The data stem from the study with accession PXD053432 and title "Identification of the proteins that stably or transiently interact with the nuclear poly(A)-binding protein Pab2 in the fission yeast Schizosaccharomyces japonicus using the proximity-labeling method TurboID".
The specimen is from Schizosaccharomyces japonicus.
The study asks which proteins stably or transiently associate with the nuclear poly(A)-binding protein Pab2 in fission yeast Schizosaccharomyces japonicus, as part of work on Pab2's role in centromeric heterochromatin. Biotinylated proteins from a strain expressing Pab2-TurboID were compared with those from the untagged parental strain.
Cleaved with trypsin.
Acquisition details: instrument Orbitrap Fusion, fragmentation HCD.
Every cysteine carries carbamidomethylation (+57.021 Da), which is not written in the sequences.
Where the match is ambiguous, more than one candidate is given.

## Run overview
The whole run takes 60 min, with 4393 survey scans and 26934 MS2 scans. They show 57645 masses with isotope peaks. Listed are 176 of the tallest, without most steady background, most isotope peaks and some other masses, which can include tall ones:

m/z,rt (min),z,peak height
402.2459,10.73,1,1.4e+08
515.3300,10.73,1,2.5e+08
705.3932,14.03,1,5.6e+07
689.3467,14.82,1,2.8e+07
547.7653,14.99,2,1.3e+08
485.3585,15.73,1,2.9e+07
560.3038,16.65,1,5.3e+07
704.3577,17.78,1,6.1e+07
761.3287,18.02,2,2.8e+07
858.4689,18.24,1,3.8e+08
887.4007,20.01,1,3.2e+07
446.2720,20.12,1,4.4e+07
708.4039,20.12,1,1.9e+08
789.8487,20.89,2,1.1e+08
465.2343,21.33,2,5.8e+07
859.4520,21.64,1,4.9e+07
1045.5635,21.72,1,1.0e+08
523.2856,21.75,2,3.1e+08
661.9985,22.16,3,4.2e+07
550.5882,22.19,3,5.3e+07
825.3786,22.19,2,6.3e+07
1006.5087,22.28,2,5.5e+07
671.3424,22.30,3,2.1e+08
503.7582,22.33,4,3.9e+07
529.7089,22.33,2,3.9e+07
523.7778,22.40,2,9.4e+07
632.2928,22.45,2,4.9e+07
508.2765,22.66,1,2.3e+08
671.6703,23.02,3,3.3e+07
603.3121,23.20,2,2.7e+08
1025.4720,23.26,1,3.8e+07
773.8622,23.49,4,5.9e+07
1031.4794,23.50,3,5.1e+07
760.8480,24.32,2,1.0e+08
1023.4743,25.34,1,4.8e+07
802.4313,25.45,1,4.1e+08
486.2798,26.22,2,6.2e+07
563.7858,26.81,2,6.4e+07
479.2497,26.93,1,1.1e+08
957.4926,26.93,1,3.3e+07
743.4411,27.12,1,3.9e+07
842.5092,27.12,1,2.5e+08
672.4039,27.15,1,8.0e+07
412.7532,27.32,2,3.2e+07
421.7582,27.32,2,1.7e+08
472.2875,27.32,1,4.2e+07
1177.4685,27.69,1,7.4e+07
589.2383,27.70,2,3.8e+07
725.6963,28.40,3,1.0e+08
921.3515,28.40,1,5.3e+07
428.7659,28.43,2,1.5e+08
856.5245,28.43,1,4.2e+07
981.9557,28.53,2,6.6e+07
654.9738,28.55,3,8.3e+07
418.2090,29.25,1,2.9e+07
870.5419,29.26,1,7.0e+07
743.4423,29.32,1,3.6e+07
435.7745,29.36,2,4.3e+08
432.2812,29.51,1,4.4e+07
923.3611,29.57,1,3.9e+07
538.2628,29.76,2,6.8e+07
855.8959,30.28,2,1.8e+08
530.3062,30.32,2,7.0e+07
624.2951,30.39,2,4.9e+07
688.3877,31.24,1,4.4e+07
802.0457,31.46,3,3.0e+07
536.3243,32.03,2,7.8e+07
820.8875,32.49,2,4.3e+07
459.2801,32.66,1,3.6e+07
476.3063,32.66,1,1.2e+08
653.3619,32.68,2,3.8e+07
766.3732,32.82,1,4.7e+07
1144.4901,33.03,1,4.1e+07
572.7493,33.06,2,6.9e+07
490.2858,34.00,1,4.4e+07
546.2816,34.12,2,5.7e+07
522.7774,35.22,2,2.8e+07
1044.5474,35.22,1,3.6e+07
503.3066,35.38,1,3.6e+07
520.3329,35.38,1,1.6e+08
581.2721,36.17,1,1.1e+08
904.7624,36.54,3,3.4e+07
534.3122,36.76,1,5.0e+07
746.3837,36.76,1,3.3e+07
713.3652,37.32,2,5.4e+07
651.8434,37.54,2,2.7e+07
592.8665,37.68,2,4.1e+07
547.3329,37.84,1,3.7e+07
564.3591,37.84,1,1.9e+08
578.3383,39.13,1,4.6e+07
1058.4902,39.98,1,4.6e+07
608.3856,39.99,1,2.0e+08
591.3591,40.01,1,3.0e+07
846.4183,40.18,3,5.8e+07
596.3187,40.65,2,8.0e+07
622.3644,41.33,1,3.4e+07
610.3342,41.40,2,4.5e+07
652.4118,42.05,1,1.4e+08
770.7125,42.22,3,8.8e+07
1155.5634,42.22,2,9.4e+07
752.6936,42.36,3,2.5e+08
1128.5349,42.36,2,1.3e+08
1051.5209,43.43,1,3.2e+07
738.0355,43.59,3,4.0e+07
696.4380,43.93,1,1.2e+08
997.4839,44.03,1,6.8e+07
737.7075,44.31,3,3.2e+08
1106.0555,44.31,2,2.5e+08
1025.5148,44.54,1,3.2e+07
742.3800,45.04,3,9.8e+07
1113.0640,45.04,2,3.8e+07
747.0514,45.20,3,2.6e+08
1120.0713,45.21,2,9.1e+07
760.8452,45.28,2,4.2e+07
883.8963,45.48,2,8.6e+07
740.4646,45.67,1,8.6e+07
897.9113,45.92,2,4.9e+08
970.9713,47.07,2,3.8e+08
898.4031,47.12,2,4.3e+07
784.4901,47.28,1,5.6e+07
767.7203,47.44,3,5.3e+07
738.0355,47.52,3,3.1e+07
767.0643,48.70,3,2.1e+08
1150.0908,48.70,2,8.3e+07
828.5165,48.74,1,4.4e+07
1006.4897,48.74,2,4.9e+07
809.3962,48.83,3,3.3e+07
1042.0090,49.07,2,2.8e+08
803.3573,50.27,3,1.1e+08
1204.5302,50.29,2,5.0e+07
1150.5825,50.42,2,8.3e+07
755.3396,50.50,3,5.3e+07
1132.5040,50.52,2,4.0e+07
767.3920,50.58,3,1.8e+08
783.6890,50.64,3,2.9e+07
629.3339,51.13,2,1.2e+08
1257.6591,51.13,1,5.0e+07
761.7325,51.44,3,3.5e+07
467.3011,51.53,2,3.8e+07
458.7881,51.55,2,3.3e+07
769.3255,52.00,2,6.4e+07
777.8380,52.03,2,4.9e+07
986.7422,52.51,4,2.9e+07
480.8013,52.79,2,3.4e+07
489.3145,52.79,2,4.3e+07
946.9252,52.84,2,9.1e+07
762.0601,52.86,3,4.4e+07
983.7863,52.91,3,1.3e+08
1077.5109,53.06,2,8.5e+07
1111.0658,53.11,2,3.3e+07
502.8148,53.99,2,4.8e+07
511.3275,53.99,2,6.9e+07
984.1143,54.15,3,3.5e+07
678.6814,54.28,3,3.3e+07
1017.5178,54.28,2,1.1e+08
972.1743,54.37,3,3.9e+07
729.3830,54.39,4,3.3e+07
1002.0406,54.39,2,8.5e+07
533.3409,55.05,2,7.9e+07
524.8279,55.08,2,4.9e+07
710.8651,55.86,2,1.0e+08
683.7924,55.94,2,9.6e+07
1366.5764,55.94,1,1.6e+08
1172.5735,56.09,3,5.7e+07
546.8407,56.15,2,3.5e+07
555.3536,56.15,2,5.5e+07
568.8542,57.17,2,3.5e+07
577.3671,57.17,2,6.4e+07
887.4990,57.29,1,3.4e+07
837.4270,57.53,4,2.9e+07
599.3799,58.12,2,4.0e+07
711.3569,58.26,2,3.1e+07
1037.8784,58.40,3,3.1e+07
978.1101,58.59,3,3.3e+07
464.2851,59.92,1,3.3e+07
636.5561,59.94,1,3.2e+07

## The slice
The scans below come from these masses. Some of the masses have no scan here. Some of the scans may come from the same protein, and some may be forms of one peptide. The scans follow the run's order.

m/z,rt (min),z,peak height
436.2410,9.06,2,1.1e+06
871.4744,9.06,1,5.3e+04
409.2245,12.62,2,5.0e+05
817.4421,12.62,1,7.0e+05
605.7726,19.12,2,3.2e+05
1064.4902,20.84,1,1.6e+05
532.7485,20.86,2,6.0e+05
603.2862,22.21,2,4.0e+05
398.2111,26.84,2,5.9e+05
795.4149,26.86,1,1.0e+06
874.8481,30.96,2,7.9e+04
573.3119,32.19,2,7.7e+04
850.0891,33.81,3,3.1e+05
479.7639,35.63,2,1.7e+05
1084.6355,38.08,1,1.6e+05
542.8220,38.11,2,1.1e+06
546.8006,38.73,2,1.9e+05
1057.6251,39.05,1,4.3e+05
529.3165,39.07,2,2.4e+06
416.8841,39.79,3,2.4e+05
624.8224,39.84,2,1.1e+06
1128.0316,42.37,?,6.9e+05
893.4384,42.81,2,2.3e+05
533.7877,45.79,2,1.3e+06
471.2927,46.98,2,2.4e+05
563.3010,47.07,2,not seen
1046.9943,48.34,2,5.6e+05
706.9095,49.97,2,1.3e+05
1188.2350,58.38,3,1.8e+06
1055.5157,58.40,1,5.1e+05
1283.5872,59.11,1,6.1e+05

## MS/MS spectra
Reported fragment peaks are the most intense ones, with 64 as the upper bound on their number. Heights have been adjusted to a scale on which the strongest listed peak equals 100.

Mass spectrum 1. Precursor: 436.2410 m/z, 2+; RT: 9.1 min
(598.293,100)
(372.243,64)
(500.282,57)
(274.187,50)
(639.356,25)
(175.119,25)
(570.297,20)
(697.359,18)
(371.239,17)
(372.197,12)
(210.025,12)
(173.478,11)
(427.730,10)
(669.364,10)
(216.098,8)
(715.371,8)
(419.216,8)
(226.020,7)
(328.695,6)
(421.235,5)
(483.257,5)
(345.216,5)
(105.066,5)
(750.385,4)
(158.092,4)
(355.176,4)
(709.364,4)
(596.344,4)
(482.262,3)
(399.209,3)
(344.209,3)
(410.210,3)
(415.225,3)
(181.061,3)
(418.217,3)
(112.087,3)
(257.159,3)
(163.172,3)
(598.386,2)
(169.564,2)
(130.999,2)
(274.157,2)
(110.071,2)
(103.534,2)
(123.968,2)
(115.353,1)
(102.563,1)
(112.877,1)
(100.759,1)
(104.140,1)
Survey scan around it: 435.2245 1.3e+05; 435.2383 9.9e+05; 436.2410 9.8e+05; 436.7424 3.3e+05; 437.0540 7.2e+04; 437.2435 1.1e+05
Peak annotations:
175.12	y1+ +R
274.19	y2+ +V
500.28	y4+ +PE
328.70	y5++ +R
216.10	b2+ +SQ
372.20	b3+ +R
598.29	b5+ +PE
697.36	b6+ +V
158.09	y1-NH3+
257.16	y2-NH3+
483.26	y4-NH3+
639.36	y5-NH3+
355.18	b3-NH3+
570.30	a5+
669.36	a6+
427.73	precursor-NH3++
112.09	Imm-R-NH3
Best match: SQRPEVR
Confidence: 85%
Source protein: 60S ribosomal protein L24 (rpl24b, B6K5E7)

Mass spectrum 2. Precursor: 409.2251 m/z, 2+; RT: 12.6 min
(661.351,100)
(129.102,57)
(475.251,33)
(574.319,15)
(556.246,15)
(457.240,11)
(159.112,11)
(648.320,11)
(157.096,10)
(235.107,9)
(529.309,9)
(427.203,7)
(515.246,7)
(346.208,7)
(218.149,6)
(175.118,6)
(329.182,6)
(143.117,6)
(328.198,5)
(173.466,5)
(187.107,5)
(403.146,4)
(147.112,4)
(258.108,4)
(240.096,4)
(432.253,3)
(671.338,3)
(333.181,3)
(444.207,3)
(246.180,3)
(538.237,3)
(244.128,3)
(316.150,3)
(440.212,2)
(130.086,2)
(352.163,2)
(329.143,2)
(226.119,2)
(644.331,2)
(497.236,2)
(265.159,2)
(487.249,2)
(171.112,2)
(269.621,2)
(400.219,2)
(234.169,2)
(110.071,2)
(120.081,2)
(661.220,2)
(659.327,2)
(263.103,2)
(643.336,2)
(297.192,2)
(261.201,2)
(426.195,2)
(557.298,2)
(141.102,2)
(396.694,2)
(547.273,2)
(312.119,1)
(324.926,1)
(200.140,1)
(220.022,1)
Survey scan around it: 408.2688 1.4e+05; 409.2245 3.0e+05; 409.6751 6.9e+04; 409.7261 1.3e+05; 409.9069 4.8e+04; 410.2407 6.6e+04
Peak annotations:
147.11	y1+ +K
218.15	y2+ +A
346.21	y3+ +Q
475.25	y4+ +E
574.32	y5+ +V
661.35	y6+ +S
157.10	b2+ +GV
244.13	b3+ +S
671.34	b7+
130.09	y1-NH3+
200.14	y2-H2O+
328.20	y3-H2O+
329.18	y3-NH3+
457.24	y4-H2O+
643.34	y6-H2O+
226.12	b3-H2O+
129.10	a2+
400.22	precursor-H2O++
159.11	internal-VS-CO
187.11	internal-VS
240.10	internal-EQ-H2O
258.11	internal-EQ
316.15	internal-SVE
329.14	internal-EQA
444.21	internal-SVEQ
Best match: GVSVEQAK
Confidence: 98%
Source protein: 60S ribosomal protein L24 (rpl24b, B6K5E7)

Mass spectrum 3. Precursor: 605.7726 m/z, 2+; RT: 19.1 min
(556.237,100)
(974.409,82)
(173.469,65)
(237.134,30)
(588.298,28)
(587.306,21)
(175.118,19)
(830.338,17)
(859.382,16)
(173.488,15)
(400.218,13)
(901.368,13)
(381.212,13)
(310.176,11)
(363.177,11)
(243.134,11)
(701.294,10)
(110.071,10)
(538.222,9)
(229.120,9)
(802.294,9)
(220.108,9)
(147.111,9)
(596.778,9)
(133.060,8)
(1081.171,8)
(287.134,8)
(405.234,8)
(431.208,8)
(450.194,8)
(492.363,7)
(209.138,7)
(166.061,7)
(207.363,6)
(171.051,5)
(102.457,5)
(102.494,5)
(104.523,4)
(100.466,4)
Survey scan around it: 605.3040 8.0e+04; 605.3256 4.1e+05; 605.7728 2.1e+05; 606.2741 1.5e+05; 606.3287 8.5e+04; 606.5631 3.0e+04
Peak annotations:
147.11	y1+ +K
310.18	y2+ +Y
381.21	y3+ +A
859.38	y7+
974.41	y8+ +D
556.24	y9++ +H
237.13	b2+ +VH
538.22	b5+ +DDA
701.29	b6+ +Y
830.34	b7+ +E
901.37	b8+ +A
209.14	a2+
110.07	Imm-H
Best match: VHDDAYEAYK
Confidence: 99%
Source protein: Pyruvate dehydrogenase E1 component subunit alpha (pda1, B6JZG7)

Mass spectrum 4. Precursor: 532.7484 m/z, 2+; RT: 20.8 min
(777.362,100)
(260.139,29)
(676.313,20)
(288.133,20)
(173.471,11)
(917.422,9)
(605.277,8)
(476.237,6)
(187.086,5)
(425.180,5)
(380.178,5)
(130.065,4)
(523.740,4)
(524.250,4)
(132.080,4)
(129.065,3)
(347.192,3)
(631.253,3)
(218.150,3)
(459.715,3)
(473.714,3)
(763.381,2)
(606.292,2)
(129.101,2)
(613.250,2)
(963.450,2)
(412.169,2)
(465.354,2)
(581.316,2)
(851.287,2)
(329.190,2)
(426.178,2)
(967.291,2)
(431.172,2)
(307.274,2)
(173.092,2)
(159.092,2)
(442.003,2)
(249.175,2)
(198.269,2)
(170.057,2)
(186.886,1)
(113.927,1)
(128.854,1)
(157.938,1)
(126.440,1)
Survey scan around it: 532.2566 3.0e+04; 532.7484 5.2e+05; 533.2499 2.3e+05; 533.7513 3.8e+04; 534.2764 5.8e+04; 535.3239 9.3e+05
Peak annotations:
218.15	y2+ +AK
347.19	y3+ +E
476.24	y4+ +E
605.28	y5+ +E
676.31	y6+ +A
777.36	y7+ +T
963.45	y8+ +W
288.13	b2+ +TW
129.10	y1-H2O+
380.18	y7-H2O++
473.71	y8-NH3++
260.14	a2+
523.74	precursor-H2O++
173.09	internal-TA
159.09	Imm-W
Best match: TWTAEEEAK
Confidence: 99%
Source protein: Spermidine synthase (srm1, B6K6Y1)

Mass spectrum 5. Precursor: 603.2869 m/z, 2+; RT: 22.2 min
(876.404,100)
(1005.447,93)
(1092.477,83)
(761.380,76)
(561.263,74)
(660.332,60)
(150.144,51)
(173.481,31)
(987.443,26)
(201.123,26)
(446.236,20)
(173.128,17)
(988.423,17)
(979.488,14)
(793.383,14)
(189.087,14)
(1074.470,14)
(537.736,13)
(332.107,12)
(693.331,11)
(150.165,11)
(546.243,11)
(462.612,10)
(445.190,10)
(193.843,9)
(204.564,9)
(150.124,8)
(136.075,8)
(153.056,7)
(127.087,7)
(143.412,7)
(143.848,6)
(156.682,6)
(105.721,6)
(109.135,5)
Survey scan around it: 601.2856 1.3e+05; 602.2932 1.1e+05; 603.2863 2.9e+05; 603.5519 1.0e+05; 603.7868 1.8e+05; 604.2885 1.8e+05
Peak annotations:
446.24	y4+
561.26	y5+ +D
660.33	y6+ +V
761.38	y7+ +T
876.40	y8+ +D
1005.45	y9+ +E
1092.48	y10+ +S
201.12	b2+ +LS
445.19	b4+ +ED
546.24	b5+ +T
987.44	y9-H2O+
988.42	y9-NH3+
1074.47	y10-H2O+
537.74	y10-H2O++
173.13	a2+
332.11	internal-SED
Best match: LSEDTVDEAAR
Confidence: 99%
Source protein: Eukaryotic translation initiation factor 3 subunit M (tif313, B6K815)

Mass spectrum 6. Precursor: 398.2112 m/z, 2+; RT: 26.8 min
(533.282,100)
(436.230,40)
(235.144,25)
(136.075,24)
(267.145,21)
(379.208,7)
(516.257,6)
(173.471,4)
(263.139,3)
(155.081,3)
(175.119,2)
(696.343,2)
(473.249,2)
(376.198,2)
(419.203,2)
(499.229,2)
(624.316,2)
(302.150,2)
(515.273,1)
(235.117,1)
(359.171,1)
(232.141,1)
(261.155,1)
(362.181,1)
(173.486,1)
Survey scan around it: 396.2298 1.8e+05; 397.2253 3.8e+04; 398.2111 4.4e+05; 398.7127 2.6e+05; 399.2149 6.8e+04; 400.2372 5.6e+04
Peak annotations:
175.12	y1+ +R
232.14	y2+ +G
379.21	y3+ +F
436.23	y4+ +G
533.28	y5+ +P
267.15	y5++
696.34	y6+ +Y
263.14	b2+ +VY
362.18	y3-NH3+
419.20	y4-NH3+
516.26	y5-NH3+
235.14	a2+
155.08	internal-PG
302.15	internal-PGF
359.17	internal-PGFG
136.08	Imm-Y
Best match: VYPGFGR
Confidence: 99%
Source protein: 60S ribosomal protein L24 (rpl24b, B6K5E7)

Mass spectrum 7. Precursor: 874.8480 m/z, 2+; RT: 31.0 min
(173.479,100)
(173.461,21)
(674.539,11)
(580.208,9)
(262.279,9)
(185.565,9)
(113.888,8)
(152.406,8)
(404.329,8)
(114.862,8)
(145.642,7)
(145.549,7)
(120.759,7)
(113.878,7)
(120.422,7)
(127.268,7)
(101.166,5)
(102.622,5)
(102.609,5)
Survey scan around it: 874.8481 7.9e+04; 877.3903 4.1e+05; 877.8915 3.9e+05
Peak annotations: none made
Best match: unidentified

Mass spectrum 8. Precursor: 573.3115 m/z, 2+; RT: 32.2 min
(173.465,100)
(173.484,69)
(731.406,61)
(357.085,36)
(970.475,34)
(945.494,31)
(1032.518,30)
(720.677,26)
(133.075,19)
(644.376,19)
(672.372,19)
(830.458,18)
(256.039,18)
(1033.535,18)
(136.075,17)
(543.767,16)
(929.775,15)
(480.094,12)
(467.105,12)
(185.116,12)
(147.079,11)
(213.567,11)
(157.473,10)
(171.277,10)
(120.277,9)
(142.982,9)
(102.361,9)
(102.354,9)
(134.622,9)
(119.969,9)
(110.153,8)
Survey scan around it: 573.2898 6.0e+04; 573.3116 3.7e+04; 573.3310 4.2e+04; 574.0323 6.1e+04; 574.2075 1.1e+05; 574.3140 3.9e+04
Peak annotations:
644.38	y6+
731.41	y7+ +S
830.46	y8+ +V
945.49	y9+ +D
1032.52	y10+ +S
Best match: ISDVSAVDIAR
Confidence: 95%
Source protein: Uncharacterized protein (utp8, B6K3Z4)

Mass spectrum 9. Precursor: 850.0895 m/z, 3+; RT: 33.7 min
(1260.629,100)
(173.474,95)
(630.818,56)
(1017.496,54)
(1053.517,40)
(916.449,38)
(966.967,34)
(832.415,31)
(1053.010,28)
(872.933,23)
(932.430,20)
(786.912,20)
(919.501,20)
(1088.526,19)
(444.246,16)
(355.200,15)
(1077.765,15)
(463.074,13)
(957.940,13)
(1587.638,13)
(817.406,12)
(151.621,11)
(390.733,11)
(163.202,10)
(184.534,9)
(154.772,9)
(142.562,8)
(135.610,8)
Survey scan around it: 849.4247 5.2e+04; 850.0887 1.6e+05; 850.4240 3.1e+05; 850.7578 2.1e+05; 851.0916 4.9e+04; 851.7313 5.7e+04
Peak annotations:
919.50	y8+
1260.63	y11+ +PED
630.82	y11++
786.91	y15++
872.93	y17++ +GD
916.45	y18++ +S
966.97	y19++ +T
1017.50	y20++ +T
1053.01	y21++ +A
1088.53	y22++ +A
444.25	b5+
355.20	b4-H2O+
1053.52	y21++ isotope
Best match: VTTAAATTSGDAAAVPEDGDKPFTVR
Confidence: 90%
Source protein: Pyruvate dehydrogenase E1 component subunit alpha (pda1, B6JZG7)

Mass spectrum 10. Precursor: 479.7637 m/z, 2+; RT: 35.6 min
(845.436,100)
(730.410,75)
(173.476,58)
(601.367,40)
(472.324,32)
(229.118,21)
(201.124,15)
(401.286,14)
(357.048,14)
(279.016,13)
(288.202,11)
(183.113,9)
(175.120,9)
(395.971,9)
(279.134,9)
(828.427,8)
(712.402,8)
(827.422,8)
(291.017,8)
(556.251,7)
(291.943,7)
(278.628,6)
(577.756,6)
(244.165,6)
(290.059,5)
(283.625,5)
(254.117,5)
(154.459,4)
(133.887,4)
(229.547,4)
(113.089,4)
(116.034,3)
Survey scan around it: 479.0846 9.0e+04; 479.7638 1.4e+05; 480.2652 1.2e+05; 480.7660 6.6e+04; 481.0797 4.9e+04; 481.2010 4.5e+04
Peak annotations:
175.12	y1+ +R
288.20	y2+ +L
401.29	y3+ +L
472.32	y4+ +A
601.37	y5+ +E
730.41	y6+ +E
845.44	y7+ +D
229.12	b2+ +LD
712.40	y6-H2O+
827.42	y7-H2O+
201.12	a2+
828.43	y7-H2O+ isotope
Best match: LDEEALLR
Confidence: 99%
Source protein: Eukaryotic translation initiation factor 3 subunit M (tif313, B6K815)

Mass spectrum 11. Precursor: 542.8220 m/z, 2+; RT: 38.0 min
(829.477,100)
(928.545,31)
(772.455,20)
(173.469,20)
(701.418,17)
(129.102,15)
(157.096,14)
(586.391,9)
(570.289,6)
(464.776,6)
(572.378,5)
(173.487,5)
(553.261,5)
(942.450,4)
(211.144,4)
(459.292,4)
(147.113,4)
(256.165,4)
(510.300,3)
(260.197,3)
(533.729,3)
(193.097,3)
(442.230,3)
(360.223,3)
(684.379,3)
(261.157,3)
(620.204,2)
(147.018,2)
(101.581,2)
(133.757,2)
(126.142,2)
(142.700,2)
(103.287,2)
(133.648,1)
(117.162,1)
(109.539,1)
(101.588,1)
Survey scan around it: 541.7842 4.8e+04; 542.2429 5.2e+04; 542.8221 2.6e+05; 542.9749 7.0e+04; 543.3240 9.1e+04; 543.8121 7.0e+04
Peak annotations:
147.11	y1+ +K
260.20	y2+ +I
586.39	y5+ +LNV
701.42	y6+ +D
772.46	y7+ +A
829.48	y8+ +G
928.55	y9+ +V
464.78	y9++
157.10	b2+ +GV
256.17	b3+ +V
129.10	a2+
442.23	internal-DLNV
Best match: GVVGADLNVIK
Confidence: 99%
Source protein: 60S ribosomal protein L24 (rpl24b, B6K5E7)

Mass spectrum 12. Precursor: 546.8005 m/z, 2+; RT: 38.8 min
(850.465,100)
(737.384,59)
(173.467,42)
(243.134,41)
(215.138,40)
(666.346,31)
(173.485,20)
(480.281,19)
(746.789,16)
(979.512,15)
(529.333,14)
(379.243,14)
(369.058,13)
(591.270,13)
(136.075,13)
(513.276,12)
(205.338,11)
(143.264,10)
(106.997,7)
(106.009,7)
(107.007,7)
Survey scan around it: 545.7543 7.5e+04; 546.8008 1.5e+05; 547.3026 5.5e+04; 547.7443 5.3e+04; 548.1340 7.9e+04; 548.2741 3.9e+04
Peak annotations:
480.28	y4+
666.35	y6+ +AD
737.38	y7+ +A
850.47	y8+ +L
979.51	y9+ +E
243.13	b2+ +LE
215.14	a2+
136.08	Imm-Y
Best match: LELAADGLYK
Confidence: 99%
Source protein: Pyruvate dehydrogenase E1 component subunit alpha (pda1, B6JZG7)

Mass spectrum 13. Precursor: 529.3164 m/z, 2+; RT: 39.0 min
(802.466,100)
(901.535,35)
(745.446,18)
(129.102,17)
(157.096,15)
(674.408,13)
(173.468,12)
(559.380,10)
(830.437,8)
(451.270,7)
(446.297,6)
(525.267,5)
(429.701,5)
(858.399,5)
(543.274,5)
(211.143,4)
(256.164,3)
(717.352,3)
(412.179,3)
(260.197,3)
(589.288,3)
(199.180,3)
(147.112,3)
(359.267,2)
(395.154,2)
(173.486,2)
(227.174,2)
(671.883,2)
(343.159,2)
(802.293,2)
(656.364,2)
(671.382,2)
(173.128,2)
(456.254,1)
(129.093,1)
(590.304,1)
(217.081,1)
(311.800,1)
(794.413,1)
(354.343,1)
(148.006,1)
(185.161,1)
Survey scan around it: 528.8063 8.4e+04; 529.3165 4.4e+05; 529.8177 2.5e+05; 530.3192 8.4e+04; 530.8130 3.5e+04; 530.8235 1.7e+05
Peak annotations:
147.11	y1+ +K
260.20	y2+ +I
359.27	y3+ +V
446.30	y4+ +S
559.38	y5+ +L
674.41	y6+ +D
745.45	y7+ +A
802.47	y8+ +G
901.54	y9+ +V
451.27	y9++
157.10	b2+ +GV
256.16	b3+ +V
129.10	a2+
343.16	internal-VGAD
Best match: GVVGADLSVIK
Confidence: 99%
Source protein: a variant or close relative of 60S ribosomal protein L24 (rpl24b, B6K5E7)

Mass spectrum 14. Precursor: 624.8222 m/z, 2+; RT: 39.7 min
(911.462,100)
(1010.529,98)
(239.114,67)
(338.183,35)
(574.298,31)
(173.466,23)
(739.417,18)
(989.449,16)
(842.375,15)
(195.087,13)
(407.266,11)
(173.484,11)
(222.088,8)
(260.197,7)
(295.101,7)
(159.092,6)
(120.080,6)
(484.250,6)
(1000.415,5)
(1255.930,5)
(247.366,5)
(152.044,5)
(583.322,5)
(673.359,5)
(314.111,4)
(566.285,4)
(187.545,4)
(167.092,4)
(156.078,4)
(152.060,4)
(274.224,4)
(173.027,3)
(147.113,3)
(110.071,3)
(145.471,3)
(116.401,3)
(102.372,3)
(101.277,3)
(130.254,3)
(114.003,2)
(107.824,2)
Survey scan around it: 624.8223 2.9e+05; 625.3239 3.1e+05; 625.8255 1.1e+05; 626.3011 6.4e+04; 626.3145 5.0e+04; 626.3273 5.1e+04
Peak annotations:
147.11	y1+ +K
260.20	y2+ +L
407.27	y3+ +F
739.42	y6+ +GFQ
911.46	y8+ +GD
1010.53	y9+ +V
574.30	y10++ +H
239.11	b2+ +TH
338.18	b3+ +V
842.38	b8+
989.45	b9+ +F
110.07	Imm-H
120.08	Imm-F
Best match: THVGDGFQFLK
Confidence: 99%
Source protein: Spermidine synthase (srm1, B6K6Y1)

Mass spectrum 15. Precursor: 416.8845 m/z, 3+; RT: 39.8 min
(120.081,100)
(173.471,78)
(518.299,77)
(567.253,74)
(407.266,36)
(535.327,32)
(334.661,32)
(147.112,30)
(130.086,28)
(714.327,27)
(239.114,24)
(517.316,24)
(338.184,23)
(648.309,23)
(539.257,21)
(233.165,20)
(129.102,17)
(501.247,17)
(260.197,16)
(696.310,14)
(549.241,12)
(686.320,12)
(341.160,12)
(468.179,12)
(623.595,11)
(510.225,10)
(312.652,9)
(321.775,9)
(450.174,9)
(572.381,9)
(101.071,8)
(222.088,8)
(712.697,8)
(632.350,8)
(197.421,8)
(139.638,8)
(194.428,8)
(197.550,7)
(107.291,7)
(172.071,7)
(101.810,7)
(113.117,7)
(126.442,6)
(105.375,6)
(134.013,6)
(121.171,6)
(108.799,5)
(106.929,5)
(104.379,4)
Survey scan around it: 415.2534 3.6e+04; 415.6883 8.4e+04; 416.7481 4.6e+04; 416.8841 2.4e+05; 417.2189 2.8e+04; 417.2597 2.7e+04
Same neutral mass as scan 14, at another charge and at about the same time. Shared peaks include scan 14's b2+, b3+, y1+, y2+ and y3+.
Peak annotations:
147.11	y1+ +K
260.20	y2+ +L
407.27	y3+ +F
535.33	y4+ +Q
239.11	b2+ +TH
338.18	b3+ +V
510.23	b5+ +GD
567.25	b6+ +G
714.33	b7+ +F
129.10	y1-H2O+
130.09	y1-NH3+
517.32	y4-H2O+
518.30	y4-NH3+
549.24	b6-H2O+
696.31	b7-H2O+
539.26	a6+
101.07	Imm-Q
120.08	Imm-F
Best match: THVGDGFQFLK
Confidence: 99%
Source protein: Spermidine synthase (srm1, B6K6Y1)

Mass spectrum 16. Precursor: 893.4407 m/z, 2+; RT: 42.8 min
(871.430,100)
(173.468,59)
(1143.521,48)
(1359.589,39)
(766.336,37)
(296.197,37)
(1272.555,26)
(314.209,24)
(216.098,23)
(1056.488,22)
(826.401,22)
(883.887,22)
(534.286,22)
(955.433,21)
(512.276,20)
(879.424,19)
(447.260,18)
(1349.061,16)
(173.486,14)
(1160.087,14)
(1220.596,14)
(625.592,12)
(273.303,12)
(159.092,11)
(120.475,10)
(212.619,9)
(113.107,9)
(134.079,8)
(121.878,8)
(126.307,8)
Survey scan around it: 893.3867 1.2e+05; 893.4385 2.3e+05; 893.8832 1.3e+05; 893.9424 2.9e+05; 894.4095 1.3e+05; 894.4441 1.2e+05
Peak annotations:
447.26	y4+
534.29	y5+ +S
826.40	y7+ +YE
955.43	y8+ +E
1056.49	y9+ +T
1143.52	y10+ +S
1272.56	y11+ +E
1359.59	y12+ +S
314.21	b3+ +LSL
296.20	b3-H2O+
Best match: LSLLSESTEYESSVNK
Confidence: 99%
Source protein: Eukaryotic translation initiation factor 3 subunit M (tif313, B6K815)

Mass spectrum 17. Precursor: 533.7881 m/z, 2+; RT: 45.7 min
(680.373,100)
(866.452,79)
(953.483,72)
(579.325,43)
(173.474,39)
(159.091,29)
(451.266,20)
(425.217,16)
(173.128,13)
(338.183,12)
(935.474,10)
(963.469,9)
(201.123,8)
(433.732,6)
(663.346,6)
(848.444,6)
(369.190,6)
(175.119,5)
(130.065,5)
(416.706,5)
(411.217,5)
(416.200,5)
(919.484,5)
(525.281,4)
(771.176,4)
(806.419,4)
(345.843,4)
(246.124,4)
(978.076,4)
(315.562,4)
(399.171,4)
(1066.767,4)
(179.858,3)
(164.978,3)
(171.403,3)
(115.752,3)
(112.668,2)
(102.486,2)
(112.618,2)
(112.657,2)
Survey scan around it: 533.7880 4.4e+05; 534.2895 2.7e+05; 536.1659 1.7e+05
Peak annotations:
175.12	y1+ +R
338.18	y2+ +Y
451.27	y3+ +L
579.33	y4+ +Q
680.37	y5+ +T
866.45	y6+ +W
433.73	y6++
953.48	y7+ +S
201.12	b2+ +LS
663.35	y5-NH3+
848.44	y6-H2O+
425.22	y6-NH3++
935.47	y7-H2O+
369.19	b3-H2O+
173.13	a2+
159.09	Imm-W
Best match: LSWTQLYR
Confidence: 99%
Source protein: 60S ribosomal protein L24 (rpl24b, B6K5E7)

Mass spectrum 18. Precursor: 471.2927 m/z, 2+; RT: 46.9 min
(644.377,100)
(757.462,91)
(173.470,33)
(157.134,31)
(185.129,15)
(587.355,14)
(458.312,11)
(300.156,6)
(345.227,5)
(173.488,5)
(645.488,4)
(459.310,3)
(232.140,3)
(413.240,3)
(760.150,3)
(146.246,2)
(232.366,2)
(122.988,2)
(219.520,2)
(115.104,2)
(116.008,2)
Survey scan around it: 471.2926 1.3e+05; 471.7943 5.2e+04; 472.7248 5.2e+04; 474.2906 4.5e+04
Peak annotations:
232.14	y2+ +GR
345.23	y3+ +L
458.31	y4+ +L
587.36	y5+ +E
644.38	y6+ +G
757.46	y7+ +I
185.13	b2+ +AI
157.13	a2+
300.16	internal-IGE
413.24	internal-IIGE
Best match: AIIGELLGR
Confidence: 99%
Source protein: Pyruvate dehydrogenase E1 component subunit alpha (pda1, B6JZG7)

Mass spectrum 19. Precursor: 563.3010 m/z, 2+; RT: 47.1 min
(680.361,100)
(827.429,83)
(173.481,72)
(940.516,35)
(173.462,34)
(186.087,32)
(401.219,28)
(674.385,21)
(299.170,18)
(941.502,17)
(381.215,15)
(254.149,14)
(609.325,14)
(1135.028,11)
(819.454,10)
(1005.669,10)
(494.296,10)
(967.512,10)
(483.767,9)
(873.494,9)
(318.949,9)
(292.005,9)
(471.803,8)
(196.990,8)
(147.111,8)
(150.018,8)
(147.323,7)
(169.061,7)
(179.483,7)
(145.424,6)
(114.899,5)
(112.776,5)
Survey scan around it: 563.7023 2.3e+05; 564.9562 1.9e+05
Peak annotations:
147.11	y1+ +K
381.22	y3+ +YA
494.30	y4+ +I
609.33	y5+ +D
680.36	y6+ +A
827.43	y7+ +F
940.52	y8+ +L
186.09	b2+ +AN
299.17	b3+ +L
169.06	b2-NH3+
Best match: ANLFADIYAK
Confidence: 99%
Source protein: Pyruvate dehydrogenase E1 component subunit alpha (pda1, B6JZG7)

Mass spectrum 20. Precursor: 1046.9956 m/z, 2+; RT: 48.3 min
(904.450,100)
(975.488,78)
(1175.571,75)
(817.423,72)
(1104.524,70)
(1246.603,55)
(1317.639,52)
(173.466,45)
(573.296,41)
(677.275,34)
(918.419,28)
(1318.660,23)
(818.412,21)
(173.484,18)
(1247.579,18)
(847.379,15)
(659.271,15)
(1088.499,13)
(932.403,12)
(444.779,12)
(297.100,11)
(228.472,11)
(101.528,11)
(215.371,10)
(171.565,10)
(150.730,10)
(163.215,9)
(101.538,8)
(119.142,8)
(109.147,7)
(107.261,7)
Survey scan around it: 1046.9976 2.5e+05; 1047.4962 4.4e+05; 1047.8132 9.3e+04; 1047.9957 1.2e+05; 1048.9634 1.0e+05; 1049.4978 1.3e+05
Peak annotations:
573.30	y5+
817.42	y7+ +PF
904.45	y8+ +S
975.49	y9+ +A
1104.52	y10+ +E
1175.57	y11+ +A
1246.60	y12+ +A
1317.64	y13+ +A
677.28	b6+
847.38	b8+ +VA
918.42	b9+ +A
659.27	b6-H2O+
Best match: AFVDDEVAAAEASPFPEATR
Confidence: 90%
Source protein: Pyruvate dehydrogenase E1 component subunit alpha (pda1, B6JZG7)

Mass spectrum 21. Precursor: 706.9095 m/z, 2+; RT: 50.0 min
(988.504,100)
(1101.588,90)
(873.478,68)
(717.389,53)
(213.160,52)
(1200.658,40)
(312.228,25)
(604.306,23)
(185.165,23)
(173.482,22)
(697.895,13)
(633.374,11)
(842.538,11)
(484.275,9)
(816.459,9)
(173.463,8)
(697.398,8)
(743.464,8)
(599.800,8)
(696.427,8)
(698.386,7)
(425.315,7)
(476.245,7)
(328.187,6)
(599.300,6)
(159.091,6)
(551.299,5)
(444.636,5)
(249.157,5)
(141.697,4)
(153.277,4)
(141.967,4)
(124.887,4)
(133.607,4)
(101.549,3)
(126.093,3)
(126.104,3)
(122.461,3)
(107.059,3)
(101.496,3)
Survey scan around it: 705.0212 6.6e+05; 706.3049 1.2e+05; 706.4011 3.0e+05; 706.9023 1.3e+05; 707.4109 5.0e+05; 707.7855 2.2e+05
Peak annotations:
476.25	y4+
604.31	y5+ +Q
717.39	y6+ +I
816.46	y7+ +V
873.48	y8+ +G
988.50	y9+ +D
1101.59	y10+ +L
551.30	y10++
1200.66	y11+ +V
213.16	b2+ +VL
312.23	b3+ +V
425.32	b4+ +L
696.43	b7+ +DGV
185.17	a2+
328.19	internal-VLD
Best match: VLVLDGVIQATER
Confidence: 99%
Source protein: Spermidine synthase (srm1, B6K6Y1)

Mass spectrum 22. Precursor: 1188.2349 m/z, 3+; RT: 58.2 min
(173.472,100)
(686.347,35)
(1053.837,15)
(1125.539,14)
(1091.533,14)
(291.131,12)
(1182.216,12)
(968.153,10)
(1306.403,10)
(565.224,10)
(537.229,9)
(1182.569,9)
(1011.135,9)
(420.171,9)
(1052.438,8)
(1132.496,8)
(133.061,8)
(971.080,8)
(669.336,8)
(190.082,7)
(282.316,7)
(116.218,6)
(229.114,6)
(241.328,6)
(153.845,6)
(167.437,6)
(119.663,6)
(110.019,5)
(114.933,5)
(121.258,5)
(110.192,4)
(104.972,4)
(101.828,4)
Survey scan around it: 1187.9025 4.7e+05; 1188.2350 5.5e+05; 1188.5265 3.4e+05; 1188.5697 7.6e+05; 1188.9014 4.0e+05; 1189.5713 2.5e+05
Peak annotations: none made
Best match: none found

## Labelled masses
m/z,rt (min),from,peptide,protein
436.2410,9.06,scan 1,SQRPEVR,rpl24b
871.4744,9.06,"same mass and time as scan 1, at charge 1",SQRPEVR,rpl24b
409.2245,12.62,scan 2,GVSVEQAK,rpl24b
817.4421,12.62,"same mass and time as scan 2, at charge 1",GVSVEQAK,rpl24b
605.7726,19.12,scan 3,VHDDAYEAYK,pda1
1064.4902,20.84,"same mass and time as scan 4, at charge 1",TWTAEEEAK,srm1
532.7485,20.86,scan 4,TWTAEEEAK,srm1
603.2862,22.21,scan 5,LSEDTVDEAAR,tif313
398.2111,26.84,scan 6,VYPGFGR,rpl24b
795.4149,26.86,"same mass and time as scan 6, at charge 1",VYPGFGR,rpl24b
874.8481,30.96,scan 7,not assigned,-
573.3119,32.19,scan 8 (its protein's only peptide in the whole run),ISDVSAVDIAR,utp8 (rests on one peptide)
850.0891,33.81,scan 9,VTTAAATTSGDAAAVPEDGDKPFTVR,pda1
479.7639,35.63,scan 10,LDEEALLR,tif313
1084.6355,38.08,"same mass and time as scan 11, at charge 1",GVVGADLNVIK,rpl24b
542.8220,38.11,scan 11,GVVGADLNVIK,rpl24b
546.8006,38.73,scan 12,LELAADGLYK,pda1
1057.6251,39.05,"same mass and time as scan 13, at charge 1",GVVGADLSVIK,a variant or close relative of rpl24b
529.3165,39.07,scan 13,GVVGADLSVIK,a variant or close relative of rpl24b
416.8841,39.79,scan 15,THVGDGFQFLK,srm1
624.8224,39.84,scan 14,THVGDGFQFLK,srm1
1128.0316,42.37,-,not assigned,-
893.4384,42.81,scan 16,LSLLSESTEYESSVNK,tif313
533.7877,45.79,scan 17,LSWTQLYR,rpl24b
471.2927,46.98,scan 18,AIIGELLGR,pda1
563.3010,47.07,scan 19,ANLFADIYAK,pda1
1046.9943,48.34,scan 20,AFVDDEVAAAEASPFPEATR,pda1
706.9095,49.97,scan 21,VLVLDGVIQATER,srm1
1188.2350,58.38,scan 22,not assigned,-
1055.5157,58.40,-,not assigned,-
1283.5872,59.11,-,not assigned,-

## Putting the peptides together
- Scans 1, 2, 6, 11, 13 and 17: 6 peptides of 60S ribosomal protein L24 (rpl24b, B6K5E7) or of its close relatives.
- Scans 3, 9, 12, 18, 19 and 20: 6 peptides of Pyruvate dehydrogenase E1 component subunit alpha (pda1, B6JZG7). These scans cover residues 30-65, 93-102, 152-160 and 363-392 of its 406 residues.
- Scans 4, 14, 15 and 21: 3 peptides of Spermidine synthase (srm1, B6K6Y1). These scans cover residues 59-71, 148-158 and 262-270 of its 300 residues.
- Scans 5, 10 and 16: 3 peptides of Eukaryotic translation initiation factor 3 subunit M (tif313, B6K815). These scans cover residues 111-126, 234-244 and 306-313 of its 432 residues.